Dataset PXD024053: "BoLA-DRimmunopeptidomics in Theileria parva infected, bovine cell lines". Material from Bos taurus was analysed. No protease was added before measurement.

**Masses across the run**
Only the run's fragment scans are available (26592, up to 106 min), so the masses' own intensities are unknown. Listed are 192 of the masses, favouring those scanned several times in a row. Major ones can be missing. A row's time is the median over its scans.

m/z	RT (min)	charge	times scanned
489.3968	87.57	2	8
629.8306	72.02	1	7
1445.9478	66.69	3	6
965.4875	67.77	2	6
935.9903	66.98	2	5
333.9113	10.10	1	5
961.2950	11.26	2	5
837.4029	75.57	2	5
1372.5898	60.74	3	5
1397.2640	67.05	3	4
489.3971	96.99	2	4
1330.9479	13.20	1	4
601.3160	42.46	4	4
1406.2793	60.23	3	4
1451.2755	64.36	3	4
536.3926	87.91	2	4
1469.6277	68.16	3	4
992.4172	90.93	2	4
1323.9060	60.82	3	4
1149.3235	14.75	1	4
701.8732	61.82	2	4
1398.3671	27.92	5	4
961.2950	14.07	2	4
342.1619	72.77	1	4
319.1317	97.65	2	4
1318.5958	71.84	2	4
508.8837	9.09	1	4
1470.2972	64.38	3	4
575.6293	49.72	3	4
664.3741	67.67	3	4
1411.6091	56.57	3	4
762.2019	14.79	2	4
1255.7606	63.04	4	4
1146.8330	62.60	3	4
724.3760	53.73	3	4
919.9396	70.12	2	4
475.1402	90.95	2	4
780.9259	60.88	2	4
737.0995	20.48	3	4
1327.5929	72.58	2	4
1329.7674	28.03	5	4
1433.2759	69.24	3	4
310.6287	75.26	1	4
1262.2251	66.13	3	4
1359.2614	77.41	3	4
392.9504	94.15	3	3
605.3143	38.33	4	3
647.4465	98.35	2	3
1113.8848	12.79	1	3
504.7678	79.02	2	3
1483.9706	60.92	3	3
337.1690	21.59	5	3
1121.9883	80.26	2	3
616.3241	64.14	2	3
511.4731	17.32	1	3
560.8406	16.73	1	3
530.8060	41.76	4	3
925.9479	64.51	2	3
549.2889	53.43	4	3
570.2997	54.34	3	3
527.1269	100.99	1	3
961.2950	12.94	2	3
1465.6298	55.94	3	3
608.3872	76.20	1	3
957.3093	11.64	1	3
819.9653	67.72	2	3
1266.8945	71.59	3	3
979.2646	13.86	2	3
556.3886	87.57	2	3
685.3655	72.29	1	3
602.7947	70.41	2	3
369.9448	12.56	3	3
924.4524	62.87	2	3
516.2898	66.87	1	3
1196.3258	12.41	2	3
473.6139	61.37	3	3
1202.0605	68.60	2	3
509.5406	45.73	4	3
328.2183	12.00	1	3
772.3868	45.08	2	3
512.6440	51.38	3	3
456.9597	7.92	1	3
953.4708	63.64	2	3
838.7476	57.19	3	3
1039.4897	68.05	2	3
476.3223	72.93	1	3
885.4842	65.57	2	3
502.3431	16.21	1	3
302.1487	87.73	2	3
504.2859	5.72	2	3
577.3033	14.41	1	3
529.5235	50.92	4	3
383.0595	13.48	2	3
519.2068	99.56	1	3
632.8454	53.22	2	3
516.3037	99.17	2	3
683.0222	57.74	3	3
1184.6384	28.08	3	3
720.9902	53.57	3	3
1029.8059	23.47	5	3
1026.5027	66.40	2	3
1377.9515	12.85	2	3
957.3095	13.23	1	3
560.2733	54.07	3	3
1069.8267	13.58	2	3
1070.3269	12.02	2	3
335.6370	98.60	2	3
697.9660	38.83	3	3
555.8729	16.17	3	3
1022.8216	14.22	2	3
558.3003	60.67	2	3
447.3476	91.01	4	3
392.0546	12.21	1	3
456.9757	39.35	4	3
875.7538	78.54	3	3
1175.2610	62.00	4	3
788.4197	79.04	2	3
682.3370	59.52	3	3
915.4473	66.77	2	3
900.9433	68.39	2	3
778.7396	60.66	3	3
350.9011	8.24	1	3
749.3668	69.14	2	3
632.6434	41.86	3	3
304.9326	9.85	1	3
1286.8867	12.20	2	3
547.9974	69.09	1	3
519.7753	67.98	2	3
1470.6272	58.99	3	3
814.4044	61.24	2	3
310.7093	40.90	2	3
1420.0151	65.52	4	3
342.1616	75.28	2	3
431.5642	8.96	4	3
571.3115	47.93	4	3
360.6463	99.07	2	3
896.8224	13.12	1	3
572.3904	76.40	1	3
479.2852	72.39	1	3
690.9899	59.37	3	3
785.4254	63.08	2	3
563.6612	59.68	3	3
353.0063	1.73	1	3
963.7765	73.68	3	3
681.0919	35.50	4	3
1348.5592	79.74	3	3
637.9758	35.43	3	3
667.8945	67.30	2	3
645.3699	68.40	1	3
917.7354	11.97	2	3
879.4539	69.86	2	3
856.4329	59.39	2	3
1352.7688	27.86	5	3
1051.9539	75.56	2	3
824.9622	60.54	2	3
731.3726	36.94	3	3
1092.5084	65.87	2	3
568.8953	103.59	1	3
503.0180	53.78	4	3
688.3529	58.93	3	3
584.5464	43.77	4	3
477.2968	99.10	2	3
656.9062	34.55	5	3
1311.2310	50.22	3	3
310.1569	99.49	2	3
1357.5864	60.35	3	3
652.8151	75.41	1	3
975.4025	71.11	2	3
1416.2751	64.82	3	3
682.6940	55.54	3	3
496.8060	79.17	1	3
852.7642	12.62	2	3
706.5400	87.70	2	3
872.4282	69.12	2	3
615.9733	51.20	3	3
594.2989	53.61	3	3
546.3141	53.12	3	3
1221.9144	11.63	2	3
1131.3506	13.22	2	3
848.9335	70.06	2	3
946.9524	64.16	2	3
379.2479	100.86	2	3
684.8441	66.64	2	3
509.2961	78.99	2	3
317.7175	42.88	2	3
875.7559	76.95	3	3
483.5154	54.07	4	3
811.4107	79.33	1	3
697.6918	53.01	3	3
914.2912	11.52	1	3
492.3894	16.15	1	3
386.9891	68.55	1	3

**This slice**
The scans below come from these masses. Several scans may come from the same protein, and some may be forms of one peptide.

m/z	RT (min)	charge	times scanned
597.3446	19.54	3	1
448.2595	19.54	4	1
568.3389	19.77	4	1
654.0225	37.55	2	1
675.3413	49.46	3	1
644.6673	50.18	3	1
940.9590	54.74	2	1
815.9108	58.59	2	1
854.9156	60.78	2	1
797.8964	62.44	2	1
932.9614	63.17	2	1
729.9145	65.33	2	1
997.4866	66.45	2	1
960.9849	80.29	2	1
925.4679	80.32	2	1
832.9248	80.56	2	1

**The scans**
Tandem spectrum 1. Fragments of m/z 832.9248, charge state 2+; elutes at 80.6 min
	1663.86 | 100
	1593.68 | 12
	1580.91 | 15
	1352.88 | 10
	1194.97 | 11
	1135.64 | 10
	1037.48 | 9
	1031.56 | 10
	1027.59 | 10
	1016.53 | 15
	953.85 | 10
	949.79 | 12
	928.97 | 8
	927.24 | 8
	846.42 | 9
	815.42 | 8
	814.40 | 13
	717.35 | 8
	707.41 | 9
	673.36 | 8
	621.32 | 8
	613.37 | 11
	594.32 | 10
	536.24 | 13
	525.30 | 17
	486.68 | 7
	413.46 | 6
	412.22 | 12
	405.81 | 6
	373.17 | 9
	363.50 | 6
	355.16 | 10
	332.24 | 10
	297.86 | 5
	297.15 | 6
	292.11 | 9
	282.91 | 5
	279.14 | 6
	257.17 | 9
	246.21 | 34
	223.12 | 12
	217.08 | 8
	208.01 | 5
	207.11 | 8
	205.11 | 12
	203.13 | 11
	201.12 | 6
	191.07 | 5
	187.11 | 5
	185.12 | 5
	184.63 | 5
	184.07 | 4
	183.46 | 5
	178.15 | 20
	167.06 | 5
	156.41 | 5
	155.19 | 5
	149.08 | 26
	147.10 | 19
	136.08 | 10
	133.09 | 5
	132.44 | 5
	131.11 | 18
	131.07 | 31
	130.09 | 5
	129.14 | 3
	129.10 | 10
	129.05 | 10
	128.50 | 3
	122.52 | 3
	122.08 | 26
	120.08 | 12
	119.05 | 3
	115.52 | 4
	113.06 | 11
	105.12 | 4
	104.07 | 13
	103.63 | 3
Top candidate: DVSAYIPTNVISITDG (prob. 90%)
Protein: ATP synthase F(1) complex subunit alpha, mitochondrial (ATP5F1A, P19483)
Labelled peaks:
- y2 +DG, 191.07
- y3 +T, 292.11
- y10, 1016.53
- b4, 373.17
- b5 +Y, 536.24
- b4-H2O, 355.16
- a2, 187.11
- immonium Y, 136.08

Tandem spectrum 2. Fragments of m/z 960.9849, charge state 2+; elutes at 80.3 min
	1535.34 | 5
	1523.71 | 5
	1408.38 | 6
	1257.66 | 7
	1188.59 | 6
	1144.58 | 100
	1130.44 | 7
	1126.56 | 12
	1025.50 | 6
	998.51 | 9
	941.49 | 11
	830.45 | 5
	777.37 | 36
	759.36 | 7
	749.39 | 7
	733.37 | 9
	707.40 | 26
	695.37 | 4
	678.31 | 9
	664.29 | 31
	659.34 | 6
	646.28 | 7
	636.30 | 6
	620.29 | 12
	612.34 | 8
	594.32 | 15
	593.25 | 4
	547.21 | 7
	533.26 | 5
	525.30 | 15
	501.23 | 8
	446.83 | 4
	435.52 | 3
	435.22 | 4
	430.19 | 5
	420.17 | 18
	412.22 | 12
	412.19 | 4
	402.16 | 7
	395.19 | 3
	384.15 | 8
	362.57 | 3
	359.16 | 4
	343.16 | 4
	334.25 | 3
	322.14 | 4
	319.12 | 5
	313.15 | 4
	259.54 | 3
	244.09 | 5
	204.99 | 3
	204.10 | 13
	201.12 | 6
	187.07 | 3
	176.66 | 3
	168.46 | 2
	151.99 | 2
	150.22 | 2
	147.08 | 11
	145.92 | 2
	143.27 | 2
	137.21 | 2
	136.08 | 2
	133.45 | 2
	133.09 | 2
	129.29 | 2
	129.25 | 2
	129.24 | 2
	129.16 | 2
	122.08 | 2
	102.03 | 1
Top candidate: AGDVSAYIPTNVISITDGQ (prob. 99%)
Protein: ATP synthase F(1) complex subunit alpha, mitochondrial (ATP5F1A, P19483)
Labelled peaks:
- y1 +Q, 147.08
- y2 +G, 204.10
- y3 +D, 319.12
- y4 +T, 420.17
- y5 +I, 533.26
- y6 +S, 620.29
- y7 +I, 733.37
- y11, 1144.58
- y12 +I, 1257.66
- b3 +AGD, 244.09
- b4 +V, 343.16
- b5 +S, 430.19
- b6 +A, 501.23
- b7 +Y, 664.29
- b8 +I, 777.37
- b12, 1188.59
- y2-NH3, 187.07
- y4-H2O, 402.16
- y11-H2O, 1126.56
- b5-H2O, 412.19
- b7-H2O, 646.28
- b8-H2O, 759.36
- a7, 636.30
- a8, 749.39
- int. IS, 201.12
- int. PTN, 313.15
- int. SAY, 322.14
- int. GDVS, 359.16
- int. PTNV, 412.22
- int. SAYI, 435.22
- int. PTNVI, 525.30
- int. PTNVIS, 612.34
- immonium Y, 136.08

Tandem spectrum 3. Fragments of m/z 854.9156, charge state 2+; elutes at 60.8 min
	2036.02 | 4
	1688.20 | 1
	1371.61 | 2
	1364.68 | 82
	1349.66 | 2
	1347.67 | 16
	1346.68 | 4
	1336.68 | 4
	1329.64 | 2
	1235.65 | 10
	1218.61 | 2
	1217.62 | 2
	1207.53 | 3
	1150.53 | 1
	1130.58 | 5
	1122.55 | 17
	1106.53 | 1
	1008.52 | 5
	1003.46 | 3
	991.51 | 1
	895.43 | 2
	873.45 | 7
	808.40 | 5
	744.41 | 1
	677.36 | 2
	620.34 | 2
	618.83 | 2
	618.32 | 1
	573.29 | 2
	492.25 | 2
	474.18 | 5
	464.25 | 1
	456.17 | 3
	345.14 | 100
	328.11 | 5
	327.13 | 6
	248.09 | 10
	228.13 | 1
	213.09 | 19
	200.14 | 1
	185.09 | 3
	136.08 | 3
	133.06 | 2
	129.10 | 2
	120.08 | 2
Top candidate: FSSGLKGMSLNLEPDN (prob. 99%)
Protein: ATP synthase F(1) complex subunit alpha, mitochondrial (ATP5F1A, P19483)
Labelled peaks:
- y1 +N, 133.06
- y2 +D, 248.09
- y3 +P, 345.14
- y4 +E, 474.18
- b5, 492.25
- b6 +K, 620.34
- b7 +G, 677.36
- b8 +M, 808.40
- b9 +S, 895.43
- b10 +L, 1008.52
- b11 +N, 1122.55
- b12 +L, 1235.65
- b12 2+, 618.32
- b13 +E, 1364.68
- y3-H2O, 327.13
- y3-NH3, 328.11
- y4-H2O, 456.17
- b12-NH3, 1218.61
- b13-H2O, 1346.68
- b13-NH3, 1347.67
- a5, 464.25
- a13, 1336.68
- int. PD-CO, 185.09
- int. LN-CO, 200.14
- int. PD, 213.09
- int. LN, 228.13
- immonium F, 120.08

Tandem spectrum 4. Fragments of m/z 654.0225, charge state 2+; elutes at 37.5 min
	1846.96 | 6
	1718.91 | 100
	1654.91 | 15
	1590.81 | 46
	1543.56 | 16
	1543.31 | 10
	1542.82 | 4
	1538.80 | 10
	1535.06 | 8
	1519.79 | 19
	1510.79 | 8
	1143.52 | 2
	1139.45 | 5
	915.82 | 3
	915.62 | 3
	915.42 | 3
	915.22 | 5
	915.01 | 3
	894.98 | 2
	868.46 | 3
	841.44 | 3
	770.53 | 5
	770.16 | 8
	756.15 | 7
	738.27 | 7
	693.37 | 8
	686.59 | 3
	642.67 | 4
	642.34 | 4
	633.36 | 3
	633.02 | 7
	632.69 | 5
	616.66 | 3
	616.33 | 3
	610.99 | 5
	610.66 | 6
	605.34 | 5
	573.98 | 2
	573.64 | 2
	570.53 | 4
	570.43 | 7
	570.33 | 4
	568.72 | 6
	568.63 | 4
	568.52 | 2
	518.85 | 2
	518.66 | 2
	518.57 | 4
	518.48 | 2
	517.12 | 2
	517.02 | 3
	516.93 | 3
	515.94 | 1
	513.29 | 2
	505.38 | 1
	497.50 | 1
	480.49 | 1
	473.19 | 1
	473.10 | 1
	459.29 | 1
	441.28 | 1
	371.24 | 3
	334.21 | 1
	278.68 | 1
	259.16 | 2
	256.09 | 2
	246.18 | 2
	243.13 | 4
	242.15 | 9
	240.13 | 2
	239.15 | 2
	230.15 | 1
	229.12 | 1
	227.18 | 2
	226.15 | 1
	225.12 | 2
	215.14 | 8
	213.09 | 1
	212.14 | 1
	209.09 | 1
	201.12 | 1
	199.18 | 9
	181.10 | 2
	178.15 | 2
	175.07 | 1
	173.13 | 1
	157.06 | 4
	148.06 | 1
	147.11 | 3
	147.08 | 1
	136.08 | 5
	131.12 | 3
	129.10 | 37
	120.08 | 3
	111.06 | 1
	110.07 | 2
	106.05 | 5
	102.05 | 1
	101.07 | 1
Top candidate: unidentified

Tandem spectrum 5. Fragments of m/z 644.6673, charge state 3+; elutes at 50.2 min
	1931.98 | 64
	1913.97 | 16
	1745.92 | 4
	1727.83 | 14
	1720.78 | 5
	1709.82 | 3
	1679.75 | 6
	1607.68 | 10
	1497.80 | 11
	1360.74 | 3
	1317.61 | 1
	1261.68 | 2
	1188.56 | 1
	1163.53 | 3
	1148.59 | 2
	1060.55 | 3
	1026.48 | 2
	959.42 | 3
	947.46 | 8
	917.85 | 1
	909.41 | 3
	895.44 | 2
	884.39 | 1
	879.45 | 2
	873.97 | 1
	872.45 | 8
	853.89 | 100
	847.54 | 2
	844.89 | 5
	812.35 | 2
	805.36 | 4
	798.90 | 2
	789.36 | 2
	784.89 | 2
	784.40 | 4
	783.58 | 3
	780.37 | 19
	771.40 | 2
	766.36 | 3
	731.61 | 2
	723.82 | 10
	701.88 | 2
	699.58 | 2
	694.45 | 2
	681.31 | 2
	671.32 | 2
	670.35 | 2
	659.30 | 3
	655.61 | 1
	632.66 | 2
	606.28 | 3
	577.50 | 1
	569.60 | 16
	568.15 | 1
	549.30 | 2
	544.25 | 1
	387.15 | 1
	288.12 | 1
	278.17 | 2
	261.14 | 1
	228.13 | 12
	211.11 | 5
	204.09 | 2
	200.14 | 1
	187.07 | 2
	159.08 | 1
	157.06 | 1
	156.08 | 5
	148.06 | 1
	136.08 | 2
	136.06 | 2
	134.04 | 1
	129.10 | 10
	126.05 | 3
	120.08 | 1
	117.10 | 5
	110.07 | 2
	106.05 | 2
Top candidate: GETFHVLYLTTDKGTIH (prob. 90%)
Protein: Semaphorin-7A (SEMA7A, A0AAA9SEK8)
Labelled peaks:
- y1 +H, 156.08
- y5 2+, 278.17
- y6 +D, 670.35
- y7 +T, 771.40
- y8 +T, 872.45
- y10 +YL, 1148.59
- y11 +L, 1261.68
- y12 +V, 1360.74
- y13 +H, 1497.80
- y15 +TF, 1745.92
- b2 +GE, 187.07
- b3 +T, 288.12
- b6 +FHV, 671.32
- b7 +L, 784.40
- b8 +Y, 947.46
- b9 +L, 1060.55
- a2, 159.08
- prec, 1931.98
- immonium H, 110.07
- immonium F, 120.08
- immonium Y, 136.08

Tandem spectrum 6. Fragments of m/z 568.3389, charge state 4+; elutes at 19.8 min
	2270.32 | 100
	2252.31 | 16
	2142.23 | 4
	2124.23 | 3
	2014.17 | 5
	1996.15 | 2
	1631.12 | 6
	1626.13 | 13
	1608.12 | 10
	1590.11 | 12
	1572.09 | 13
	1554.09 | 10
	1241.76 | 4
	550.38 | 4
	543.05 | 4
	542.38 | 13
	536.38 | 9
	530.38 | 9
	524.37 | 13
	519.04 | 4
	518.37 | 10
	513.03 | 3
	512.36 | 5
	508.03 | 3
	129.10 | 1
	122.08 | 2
Top candidate: AGKSAKKDKDPVNKSGGKAKKK (prob. 60%)
Protein: Small ribosomal subunit protein eS25 (RPS25, Q56JX5), if the peptide is right
Labelled peaks:
- y12, 1241.76
- y19, 2014.17
- y20 +K, 2142.23
- b20, 1996.15
- b21 +K, 2124.23
- y1-H2O, 129.10
- prec, 2270.32

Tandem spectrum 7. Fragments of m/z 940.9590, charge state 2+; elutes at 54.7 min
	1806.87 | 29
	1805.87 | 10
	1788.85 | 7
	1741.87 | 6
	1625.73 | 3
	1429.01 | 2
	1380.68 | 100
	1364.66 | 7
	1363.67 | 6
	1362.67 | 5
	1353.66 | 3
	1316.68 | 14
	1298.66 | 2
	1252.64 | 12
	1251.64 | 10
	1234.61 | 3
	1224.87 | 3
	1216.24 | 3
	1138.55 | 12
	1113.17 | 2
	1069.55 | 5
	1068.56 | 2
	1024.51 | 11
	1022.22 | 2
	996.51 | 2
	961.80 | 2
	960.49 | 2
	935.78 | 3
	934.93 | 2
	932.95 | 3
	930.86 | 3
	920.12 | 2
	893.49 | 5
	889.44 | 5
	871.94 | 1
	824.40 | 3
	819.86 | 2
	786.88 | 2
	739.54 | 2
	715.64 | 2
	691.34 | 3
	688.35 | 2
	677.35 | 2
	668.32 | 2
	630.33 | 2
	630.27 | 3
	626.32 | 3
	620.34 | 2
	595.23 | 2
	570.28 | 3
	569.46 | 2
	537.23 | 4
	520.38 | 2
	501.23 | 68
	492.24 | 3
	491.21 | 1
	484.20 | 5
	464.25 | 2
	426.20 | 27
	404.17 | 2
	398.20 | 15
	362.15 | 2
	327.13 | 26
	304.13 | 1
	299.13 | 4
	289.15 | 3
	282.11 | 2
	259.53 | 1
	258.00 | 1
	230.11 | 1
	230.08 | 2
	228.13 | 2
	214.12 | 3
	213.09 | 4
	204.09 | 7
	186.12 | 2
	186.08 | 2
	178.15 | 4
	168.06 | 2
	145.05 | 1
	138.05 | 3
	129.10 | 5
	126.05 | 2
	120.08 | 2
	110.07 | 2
Against scan 3, the neutral mass is about 172.09 Da heavier. The peaks in common include that scan's b5, b6 and b7.
Top candidate: FSSGLKGM(ox)SLNLEPDNVG (prob. 99%)
Protein: ATP synthase F(1) complex subunit alpha, mitochondrial (ATP5F1A, P19483)
Labelled peaks:
- y3 +NVG, 289.15
- y4 +D, 404.17
- y5 +P, 501.23
- y6 +E, 630.27
- b5, 492.24
- b6 +K, 620.34
- b7 +G, 677.35
- b8 +M(ox), 824.40
- b10 +SL, 1024.51
- b11 +N, 1138.55
- b12 +L, 1251.64
- b12 2+, 626.32
- b13 +E, 1380.68
- b17, 1805.87
- y5-NH3, 484.20
- b3-H2O, 304.13
- b12-NH3, 1234.61
- b13-CH4SO, 1316.68
- b13-H2O, 1362.67
- b13-NH3, 1363.67
- b17-CH4SO, 1741.87
- b17-NH3, 1788.85
- a5, 464.25
- a10, 996.51
- int. KG, 186.12
- int. PD, 213.09
- int. NV, 214.12
- int. LN, 228.13
- int. DN, 230.08
- int. PDN, 327.13
- int. PDNV, 426.20
- immonium F, 120.08
- b12 isotope, 1252.64

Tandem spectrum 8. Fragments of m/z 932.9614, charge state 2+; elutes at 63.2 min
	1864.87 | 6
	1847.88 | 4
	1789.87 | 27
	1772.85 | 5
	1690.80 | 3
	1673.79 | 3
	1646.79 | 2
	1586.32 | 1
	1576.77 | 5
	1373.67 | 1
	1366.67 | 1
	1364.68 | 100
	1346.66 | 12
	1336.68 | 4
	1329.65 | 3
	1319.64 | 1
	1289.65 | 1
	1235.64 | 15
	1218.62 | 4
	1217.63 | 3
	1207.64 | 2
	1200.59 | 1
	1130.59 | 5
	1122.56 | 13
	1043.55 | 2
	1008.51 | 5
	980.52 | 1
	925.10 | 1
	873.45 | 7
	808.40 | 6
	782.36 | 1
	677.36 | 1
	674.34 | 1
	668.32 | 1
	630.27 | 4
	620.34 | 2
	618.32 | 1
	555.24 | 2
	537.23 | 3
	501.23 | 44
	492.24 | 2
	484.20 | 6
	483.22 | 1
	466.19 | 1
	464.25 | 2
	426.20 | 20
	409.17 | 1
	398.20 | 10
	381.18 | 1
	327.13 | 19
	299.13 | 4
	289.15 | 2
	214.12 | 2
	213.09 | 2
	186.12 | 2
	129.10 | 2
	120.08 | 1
Compared with scan 7, the neutral mass is about 16.00 Da lighter. Recurring here: scan 7's b5, b6, b7, y3, y5 and y6. Moved by the same mass, divided by the ion's charge: that scan's b8 to 808.40, b10 to 1008.51, b11 to 1122.56, b12 to 1235.64, b12 2+ to 618.32.
Top candidate: FSSGLKGMSLNLEPDNVG (prob. 99%)
Protein: ATP synthase F(1) complex subunit alpha, mitochondrial (ATP5F1A, P19483)
Labelled peaks:
- y3 +NVG, 289.15
- y5 +PD, 501.23
- y6 +E, 630.27
- y13, 1373.67
- b5, 492.24
- b6 +K, 620.34
- b7 +G, 677.36
- b8 +M, 808.40
- b10 +SL, 1008.51
- b11 +N, 1122.56
- b12 +L, 1235.64
- b12 2+, 618.32
- b13 +E, 1364.68
- b15 +PD, 1576.77
- b16 +N, 1690.80
- b17 +V, 1789.87
- y5-H2O, 483.22
- y5-NH3, 484.20
- b12-H2O, 1217.63
- b12-NH3, 1218.62
- b13-H2O, 1346.66
- b13-NH3 2+, 674.34
- b16-NH3, 1673.79
- b17-NH3, 1772.85
- a5, 464.25
- a10, 980.52
- a13, 1336.68
- int. KG, 186.12
- int. PD, 213.09
- int. NV, 214.12
- int. PDN, 327.13
- int. PDNV, 426.20
- immonium F, 120.08

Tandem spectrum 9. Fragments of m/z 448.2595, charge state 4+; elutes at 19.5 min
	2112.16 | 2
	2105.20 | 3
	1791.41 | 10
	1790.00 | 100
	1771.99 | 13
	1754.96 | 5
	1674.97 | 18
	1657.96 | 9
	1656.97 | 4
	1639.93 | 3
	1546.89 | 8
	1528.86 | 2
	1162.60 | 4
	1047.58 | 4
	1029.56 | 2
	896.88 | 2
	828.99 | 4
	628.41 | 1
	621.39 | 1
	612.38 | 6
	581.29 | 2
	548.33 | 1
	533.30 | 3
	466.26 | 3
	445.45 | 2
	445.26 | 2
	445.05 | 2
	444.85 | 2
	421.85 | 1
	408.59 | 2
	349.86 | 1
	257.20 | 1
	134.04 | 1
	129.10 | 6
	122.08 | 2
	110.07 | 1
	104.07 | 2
Top candidate: DKKKKDAGKSAKKDKD (prob. 70%); else KDDKKKKDAGKSAKKD (prob. 20%)
Protein: Small ribosomal subunit protein eS25 (RPS25, Q56JX5), if the peptide is right
Labelled peaks for the first candidate:
- y1 +D, 134.04
- y10, 1047.58
- y10 3+, 349.86
- y11 +D, 1162.60
- y14 +KKK, 1546.89
- y15 +K, 1674.97
- b5, 628.41
- b14, 1528.86
- b15 +K, 1656.97
- b15 2+, 828.99
- y10-H2O, 1029.56
- y15-NH3, 1657.96
- b15-NH3, 1639.93
- prec, 1790.00

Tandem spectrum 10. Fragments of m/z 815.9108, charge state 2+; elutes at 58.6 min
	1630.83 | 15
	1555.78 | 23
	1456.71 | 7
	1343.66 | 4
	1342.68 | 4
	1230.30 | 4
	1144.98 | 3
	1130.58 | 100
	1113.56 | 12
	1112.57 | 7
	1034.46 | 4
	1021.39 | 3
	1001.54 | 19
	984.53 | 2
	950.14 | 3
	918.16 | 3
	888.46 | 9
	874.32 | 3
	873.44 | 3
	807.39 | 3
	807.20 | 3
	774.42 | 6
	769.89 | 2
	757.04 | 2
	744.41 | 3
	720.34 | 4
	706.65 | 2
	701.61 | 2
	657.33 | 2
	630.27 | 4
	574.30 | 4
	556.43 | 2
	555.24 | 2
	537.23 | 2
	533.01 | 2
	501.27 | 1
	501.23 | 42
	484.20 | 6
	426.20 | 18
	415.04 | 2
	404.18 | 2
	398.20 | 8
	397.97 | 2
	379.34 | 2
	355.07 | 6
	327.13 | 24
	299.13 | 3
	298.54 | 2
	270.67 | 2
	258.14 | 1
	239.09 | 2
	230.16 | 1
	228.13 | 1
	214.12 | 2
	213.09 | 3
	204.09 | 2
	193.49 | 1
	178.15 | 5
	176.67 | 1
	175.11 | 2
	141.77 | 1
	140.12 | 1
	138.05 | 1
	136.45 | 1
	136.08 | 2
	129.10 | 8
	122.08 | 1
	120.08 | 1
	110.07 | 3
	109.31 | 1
Against scan 8, this peptide measures about 234.10 Da lighter. The peaks in common include scan 8's y5 and y6. Moved by the same mass: that scan's b5 to 258.14 (b3 here), b8 to 574.30 (b6 here), b10 to 774.42 (b8 here), b11 to 888.46 (b9 here), b12 to 1001.54 (b10 here).
Top candidate: SGLKGMSLNLEPDNVG (prob. 99%)
Protein: ATP synthase F(1) complex subunit alpha, mitochondrial (ATP5F1A, P19483)
Labelled peaks:
- y2 +VG, 175.11
- y4 +DN, 404.18
- y5 +P, 501.23
- y6 +E, 630.27
- b3 +SGL, 258.14
- b6 +KGM, 574.30
- b8 +SL, 774.42
- b9 +N, 888.46
- b10 +L, 1001.54
- b11 +E, 1130.58
- b14 +PDN, 1456.71
- b15 +V, 1555.78
- y5-NH3, 484.20
- b11-H2O, 1112.57
- b11-NH3, 1113.56
- b14-NH3 2+, 720.34
- prec-NH3 2+, 807.39
- int. PD, 213.09
- int. NV, 214.12
- int. LN, 228.13
- int. PDN, 327.13
- int. PDNV, 426.20

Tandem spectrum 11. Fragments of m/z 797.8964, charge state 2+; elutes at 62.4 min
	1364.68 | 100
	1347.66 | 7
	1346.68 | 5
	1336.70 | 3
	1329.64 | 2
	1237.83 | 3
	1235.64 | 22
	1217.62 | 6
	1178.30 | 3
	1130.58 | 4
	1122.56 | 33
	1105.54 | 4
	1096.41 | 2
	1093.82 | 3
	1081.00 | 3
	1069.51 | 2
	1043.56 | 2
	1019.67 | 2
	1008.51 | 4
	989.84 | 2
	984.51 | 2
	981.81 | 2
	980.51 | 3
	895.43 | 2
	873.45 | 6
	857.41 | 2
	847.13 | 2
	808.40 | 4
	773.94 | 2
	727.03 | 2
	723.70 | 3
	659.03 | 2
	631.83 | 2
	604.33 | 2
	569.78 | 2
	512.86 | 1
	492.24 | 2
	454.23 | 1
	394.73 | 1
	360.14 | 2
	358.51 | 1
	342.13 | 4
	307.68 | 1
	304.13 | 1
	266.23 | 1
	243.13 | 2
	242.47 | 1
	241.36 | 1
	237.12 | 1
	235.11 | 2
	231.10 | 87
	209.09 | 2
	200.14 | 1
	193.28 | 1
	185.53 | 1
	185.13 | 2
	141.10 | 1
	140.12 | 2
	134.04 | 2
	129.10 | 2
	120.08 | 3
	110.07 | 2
Relative to scan 3, the neutral mass is about 114.04 Da lighter. The peaks in common include scan 3's b5, b8, b9, b10, b11, b12 and b13. Moved by the same mass: scan 3's y2 to 134.04 (y1 here), y3 to 231.10 (y2 here), y4 to 360.14 (y3 here).
Top candidate: FSSGLKGMSLNLEPD (prob. 99%)
Protein: ATP synthase F(1) complex subunit alpha, mitochondrial (ATP5F1A, P19483)
Labelled peaks:
- y1 +D, 134.04
- y2 +P, 231.10
- y3 +E, 360.14
- b2 +FS, 235.11
- b5 +SGL, 492.24
- b8 +KGM, 808.40
- b9 +S, 895.43
- b10 +L, 1008.51
- b11 +N, 1122.56
- b12 +L, 1235.64
- b13 +E, 1364.68
- y3-H2O, 342.13
- b3-H2O, 304.13
- b12-H2O, 1217.62
- b13-H2O, 1346.68
- b13-NH3, 1347.66
- a10, 980.51
- int. LE, 243.13
- immonium F, 120.08

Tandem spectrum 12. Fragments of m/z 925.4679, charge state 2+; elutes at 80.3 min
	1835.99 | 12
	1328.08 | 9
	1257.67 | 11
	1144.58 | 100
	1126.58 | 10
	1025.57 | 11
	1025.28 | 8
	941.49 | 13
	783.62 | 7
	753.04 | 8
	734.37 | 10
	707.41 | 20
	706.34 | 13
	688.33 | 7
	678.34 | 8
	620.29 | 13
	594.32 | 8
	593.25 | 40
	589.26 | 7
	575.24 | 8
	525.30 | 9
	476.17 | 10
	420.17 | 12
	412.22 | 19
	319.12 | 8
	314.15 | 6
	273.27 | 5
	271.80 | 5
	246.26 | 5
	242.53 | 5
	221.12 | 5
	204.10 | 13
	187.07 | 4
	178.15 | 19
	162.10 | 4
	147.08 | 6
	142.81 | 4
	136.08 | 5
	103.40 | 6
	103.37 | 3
Relative to scan 2, this peptide measures about 71.03 Da lighter. The peaks in common include scan 2's y1, y2, y3, y4, y6, y11 and y12. Moved by the same mass: that scan's b7 to 593.25 (b6 here), b8 to 706.34 (b7 here).
Top candidate: GDVSAYIPTNVISITDGQ (prob. 90%)
Protein: ATP synthase F(1) complex subunit alpha, mitochondrial (ATP5F1A, P19483)
Labelled peaks:
- y1 +Q, 147.08
- y2 +G, 204.10
- y3 +D, 319.12
- y4 +T, 420.17
- y6 +SI, 620.29
- y11, 1144.58
- y12 +I, 1257.67
- b6, 593.25
- b7 +I, 706.34
- y2-NH3, 187.07
- b6-H2O, 575.24
- b7-H2O, 688.33
- a7, 678.34
- int. PTNV, 412.22
- int. PTNVI, 525.30
- immonium Y, 136.08

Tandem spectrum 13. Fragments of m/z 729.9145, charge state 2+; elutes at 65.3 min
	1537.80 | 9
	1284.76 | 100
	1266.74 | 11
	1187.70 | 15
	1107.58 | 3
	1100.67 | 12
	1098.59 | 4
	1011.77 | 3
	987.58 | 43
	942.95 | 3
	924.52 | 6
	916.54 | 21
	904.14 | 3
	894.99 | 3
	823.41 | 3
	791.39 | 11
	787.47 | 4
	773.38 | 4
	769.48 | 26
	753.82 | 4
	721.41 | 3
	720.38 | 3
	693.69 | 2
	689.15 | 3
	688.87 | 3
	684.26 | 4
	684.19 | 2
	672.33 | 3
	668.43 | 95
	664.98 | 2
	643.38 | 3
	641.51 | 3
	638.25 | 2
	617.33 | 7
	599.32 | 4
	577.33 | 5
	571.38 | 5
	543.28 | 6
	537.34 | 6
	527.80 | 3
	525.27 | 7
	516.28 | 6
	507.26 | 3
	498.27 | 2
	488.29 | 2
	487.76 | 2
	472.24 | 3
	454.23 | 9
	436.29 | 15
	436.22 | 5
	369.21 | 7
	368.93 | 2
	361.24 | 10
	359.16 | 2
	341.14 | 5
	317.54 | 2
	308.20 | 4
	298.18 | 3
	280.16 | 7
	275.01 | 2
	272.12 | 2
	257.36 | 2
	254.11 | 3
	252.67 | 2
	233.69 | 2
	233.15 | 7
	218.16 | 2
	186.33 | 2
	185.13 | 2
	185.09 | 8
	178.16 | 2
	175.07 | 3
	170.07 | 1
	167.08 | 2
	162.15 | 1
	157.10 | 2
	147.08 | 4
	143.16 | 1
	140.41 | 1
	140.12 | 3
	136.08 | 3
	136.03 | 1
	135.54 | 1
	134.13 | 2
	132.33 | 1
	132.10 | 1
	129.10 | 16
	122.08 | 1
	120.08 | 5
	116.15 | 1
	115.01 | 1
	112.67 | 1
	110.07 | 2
Top candidate: SSPSLAFTPPIKTL (prob. 99%)
Protein: Nucleoporin NUP53 (NUP35, F6QU27)
Labelled peaks:
- y1 +L, 132.10
- y2 +T, 233.15
- y3 +K, 361.24
- y5 +PI, 571.38
- y6 +P, 668.43
- y7 +T, 769.48
- y8 +F, 916.54
- y9 +A, 987.58
- y10 +L, 1100.67
- y11 +S, 1187.70
- y12 +P, 1284.76
- b2 +SS, 175.07
- b3 +P, 272.12
- b4 +S, 359.16
- b5 +L, 472.24
- b6 +A, 543.28
- b8 +FT, 791.39
- b11 +PPI, 1098.59
- y12-H2O, 1266.74
- b3-H2O, 254.11
- b4-H2O, 341.14
- b5-H2O, 454.23
- b6-H2O, 525.27
- b7-H2O, 672.33
- b8-H2O, 773.38
- a2, 147.08
- prec-NH3 2+, 721.41
- int. SP-CO, 157.10
- int. SP-H2O, 167.08
- int. SP, 185.09
- int. LA, 185.13
- int. PSL-H2O, 280.16
- int. PSL, 298.18
- int. PPI, 308.20
- int. PSLA, 369.21
- int. PPIK, 436.29
- int. PSLAF, 516.28
- int. PPIKT, 537.34
- int. PSLAFT, 617.33
- immonium F, 120.08

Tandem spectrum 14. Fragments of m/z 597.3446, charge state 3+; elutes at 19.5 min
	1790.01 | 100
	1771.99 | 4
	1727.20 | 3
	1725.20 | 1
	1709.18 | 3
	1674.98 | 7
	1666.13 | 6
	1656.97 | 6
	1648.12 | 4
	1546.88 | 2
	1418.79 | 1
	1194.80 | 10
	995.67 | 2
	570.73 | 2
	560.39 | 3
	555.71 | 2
Top candidate: DKKKKDAGKSAKKDKD (prob. 90%)
Protein: Small ribosomal subunit protein eS25 (RPS25, Q56JX5)
Labelled peaks:
- y13, 1418.79
- y14 +K, 1546.88
- y15 +K, 1674.98
- b15, 1656.97
- prec, 1790.01

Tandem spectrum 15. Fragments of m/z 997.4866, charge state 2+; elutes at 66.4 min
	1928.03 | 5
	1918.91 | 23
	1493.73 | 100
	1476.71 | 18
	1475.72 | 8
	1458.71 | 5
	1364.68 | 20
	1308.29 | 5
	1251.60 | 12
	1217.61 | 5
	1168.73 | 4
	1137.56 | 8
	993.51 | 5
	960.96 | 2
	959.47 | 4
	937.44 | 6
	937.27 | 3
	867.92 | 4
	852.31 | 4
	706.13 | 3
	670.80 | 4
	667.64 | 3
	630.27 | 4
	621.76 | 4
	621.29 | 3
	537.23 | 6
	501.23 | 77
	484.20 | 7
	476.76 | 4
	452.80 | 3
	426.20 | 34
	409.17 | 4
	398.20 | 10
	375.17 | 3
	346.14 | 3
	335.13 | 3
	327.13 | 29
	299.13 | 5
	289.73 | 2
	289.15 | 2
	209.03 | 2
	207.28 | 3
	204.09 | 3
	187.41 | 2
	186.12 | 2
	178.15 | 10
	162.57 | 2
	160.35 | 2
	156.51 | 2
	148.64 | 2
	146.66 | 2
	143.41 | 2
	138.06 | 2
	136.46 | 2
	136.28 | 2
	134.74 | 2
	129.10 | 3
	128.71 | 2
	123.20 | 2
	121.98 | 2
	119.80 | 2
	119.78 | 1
Against scan 8, this peptide measures about 129.05 Da heavier. Recurring here: that scan's y3, y5 and y6. Moved by the same mass: scan 8's b5 to 621.29 (b6 here), b8 to 937.44 (b9 here), b10 to 1137.56 (b11 here), b11 to 1251.60 (b12 here), b12 to 1364.68 (b13 here).
Top candidate: EFSSGLKGMSLNLEPDNVG (prob. 90%)
Protein: ATP synthase F(1) complex subunit alpha, mitochondrial (ATP5F1A, P19483)
Labelled peaks:
- y3 +NVG, 289.15
- y5 +PD, 501.23
- y6 +E, 630.27
- b6, 621.29
- b9 +KGM, 937.44
- b11 +SL, 1137.56
- b12 +N, 1251.60
- b13 +L, 1364.68
- b14 +E, 1493.73
- b18, 1918.91
- y5-NH3, 484.20
- b3-H2O, 346.14
- b14-H2O, 1475.72
- b14-NH3, 1476.71
- int. KG, 186.12
- int. PDN, 327.13
- int. PDNV, 426.20

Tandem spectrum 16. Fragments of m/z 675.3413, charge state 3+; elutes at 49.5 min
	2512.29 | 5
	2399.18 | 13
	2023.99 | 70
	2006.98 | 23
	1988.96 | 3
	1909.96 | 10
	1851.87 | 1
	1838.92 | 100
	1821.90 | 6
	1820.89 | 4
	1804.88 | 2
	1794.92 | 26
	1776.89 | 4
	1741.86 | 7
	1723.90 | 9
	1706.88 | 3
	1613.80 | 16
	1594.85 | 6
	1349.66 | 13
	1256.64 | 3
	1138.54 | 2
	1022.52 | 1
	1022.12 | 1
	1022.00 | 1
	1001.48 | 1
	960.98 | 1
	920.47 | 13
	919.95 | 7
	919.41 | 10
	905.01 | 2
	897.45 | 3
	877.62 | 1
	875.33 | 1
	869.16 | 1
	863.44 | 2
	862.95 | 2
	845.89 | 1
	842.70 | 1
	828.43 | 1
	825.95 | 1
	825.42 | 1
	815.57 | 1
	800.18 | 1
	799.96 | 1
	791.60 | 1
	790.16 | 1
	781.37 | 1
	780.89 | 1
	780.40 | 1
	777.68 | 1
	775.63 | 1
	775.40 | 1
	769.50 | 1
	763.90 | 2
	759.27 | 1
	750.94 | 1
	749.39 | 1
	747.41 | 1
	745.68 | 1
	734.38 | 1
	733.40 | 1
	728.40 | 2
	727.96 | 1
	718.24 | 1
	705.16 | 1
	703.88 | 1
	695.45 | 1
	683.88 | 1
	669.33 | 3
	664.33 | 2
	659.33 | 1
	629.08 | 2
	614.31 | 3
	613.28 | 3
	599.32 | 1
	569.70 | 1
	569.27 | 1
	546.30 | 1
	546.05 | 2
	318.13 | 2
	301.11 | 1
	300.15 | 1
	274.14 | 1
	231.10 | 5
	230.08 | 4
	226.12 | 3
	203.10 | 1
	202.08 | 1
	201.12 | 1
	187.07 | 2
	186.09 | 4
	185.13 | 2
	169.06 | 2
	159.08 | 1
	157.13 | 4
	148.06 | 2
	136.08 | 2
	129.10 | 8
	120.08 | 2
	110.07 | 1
Top candidate: NDAEEVRYFLKNKVSPD (prob. 99%)
Protein: Protein phosphatase 1 regulatory inhibitor subunit 16B (PPP1R16B, Q95N27)
Labelled peaks:
- y2 +PD, 231.10
- y3 +S, 318.13
- y6 +NKV, 659.33
- y11 2+, 683.88
- y12 2+ +V, 733.40
- y13 +E, 1594.85
- y14 +E, 1723.90
- y15 +A, 1794.92
- y16 +D, 1909.96
- b2 +ND, 230.08
- b3 +A, 301.11
- b14, 1706.88
- b15 2+ +S, 897.45
- b15-NH3, 1776.89
- a2, 202.08
- prec-H2O 3+, 669.33
- prec, 2023.99
- immonium F, 120.08
- immonium Y, 136.08

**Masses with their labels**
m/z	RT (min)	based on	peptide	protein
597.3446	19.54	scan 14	DKKKKDAGKSAKKDKD	RPS25
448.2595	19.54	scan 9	DKKKKDAGKSAKKDKD (uncertain)	RPS25, if the peptide is right
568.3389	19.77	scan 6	AGKSAKKDKDPVNKSGGKAKKK (uncertain)	RPS25, if the peptide is right
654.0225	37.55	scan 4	unknown	-
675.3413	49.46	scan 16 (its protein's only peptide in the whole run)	NDAEEVRYFLKNKVSPD	PPP1R16B (rests on one peptide)
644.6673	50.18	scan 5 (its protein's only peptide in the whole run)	GETFHVLYLTTDKGTIH	SEMA7A (rests on one peptide)
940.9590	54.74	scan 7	FSSGLKGM(ox)SLNLEPDNVG	ATP5F1A
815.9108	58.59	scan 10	SGLKGMSLNLEPDNVG	ATP5F1A
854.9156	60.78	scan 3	FSSGLKGMSLNLEPDN	ATP5F1A
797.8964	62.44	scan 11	FSSGLKGMSLNLEPD	ATP5F1A
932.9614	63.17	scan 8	FSSGLKGMSLNLEPDNVG	ATP5F1A
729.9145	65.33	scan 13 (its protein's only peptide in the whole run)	SSPSLAFTPPIKTL	NUP35 (rests on one peptide)
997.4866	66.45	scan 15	EFSSGLKGMSLNLEPDNVG	ATP5F1A
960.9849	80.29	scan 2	AGDVSAYIPTNVISITDGQ	ATP5F1A
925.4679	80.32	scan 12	GDVSAYIPTNVISITDGQ	ATP5F1A
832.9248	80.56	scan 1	DVSAYIPTNVISITDG	ATP5F1A

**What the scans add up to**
- Scans 1, 2, 3, 7, 8, 10, 11, 12 and 15: 8 peptides of ATP synthase F(1) complex subunit alpha, mitochondrial (ATP5F1A, P19483). These scans cover residues 97-115 and 374-392 of its 553 residues.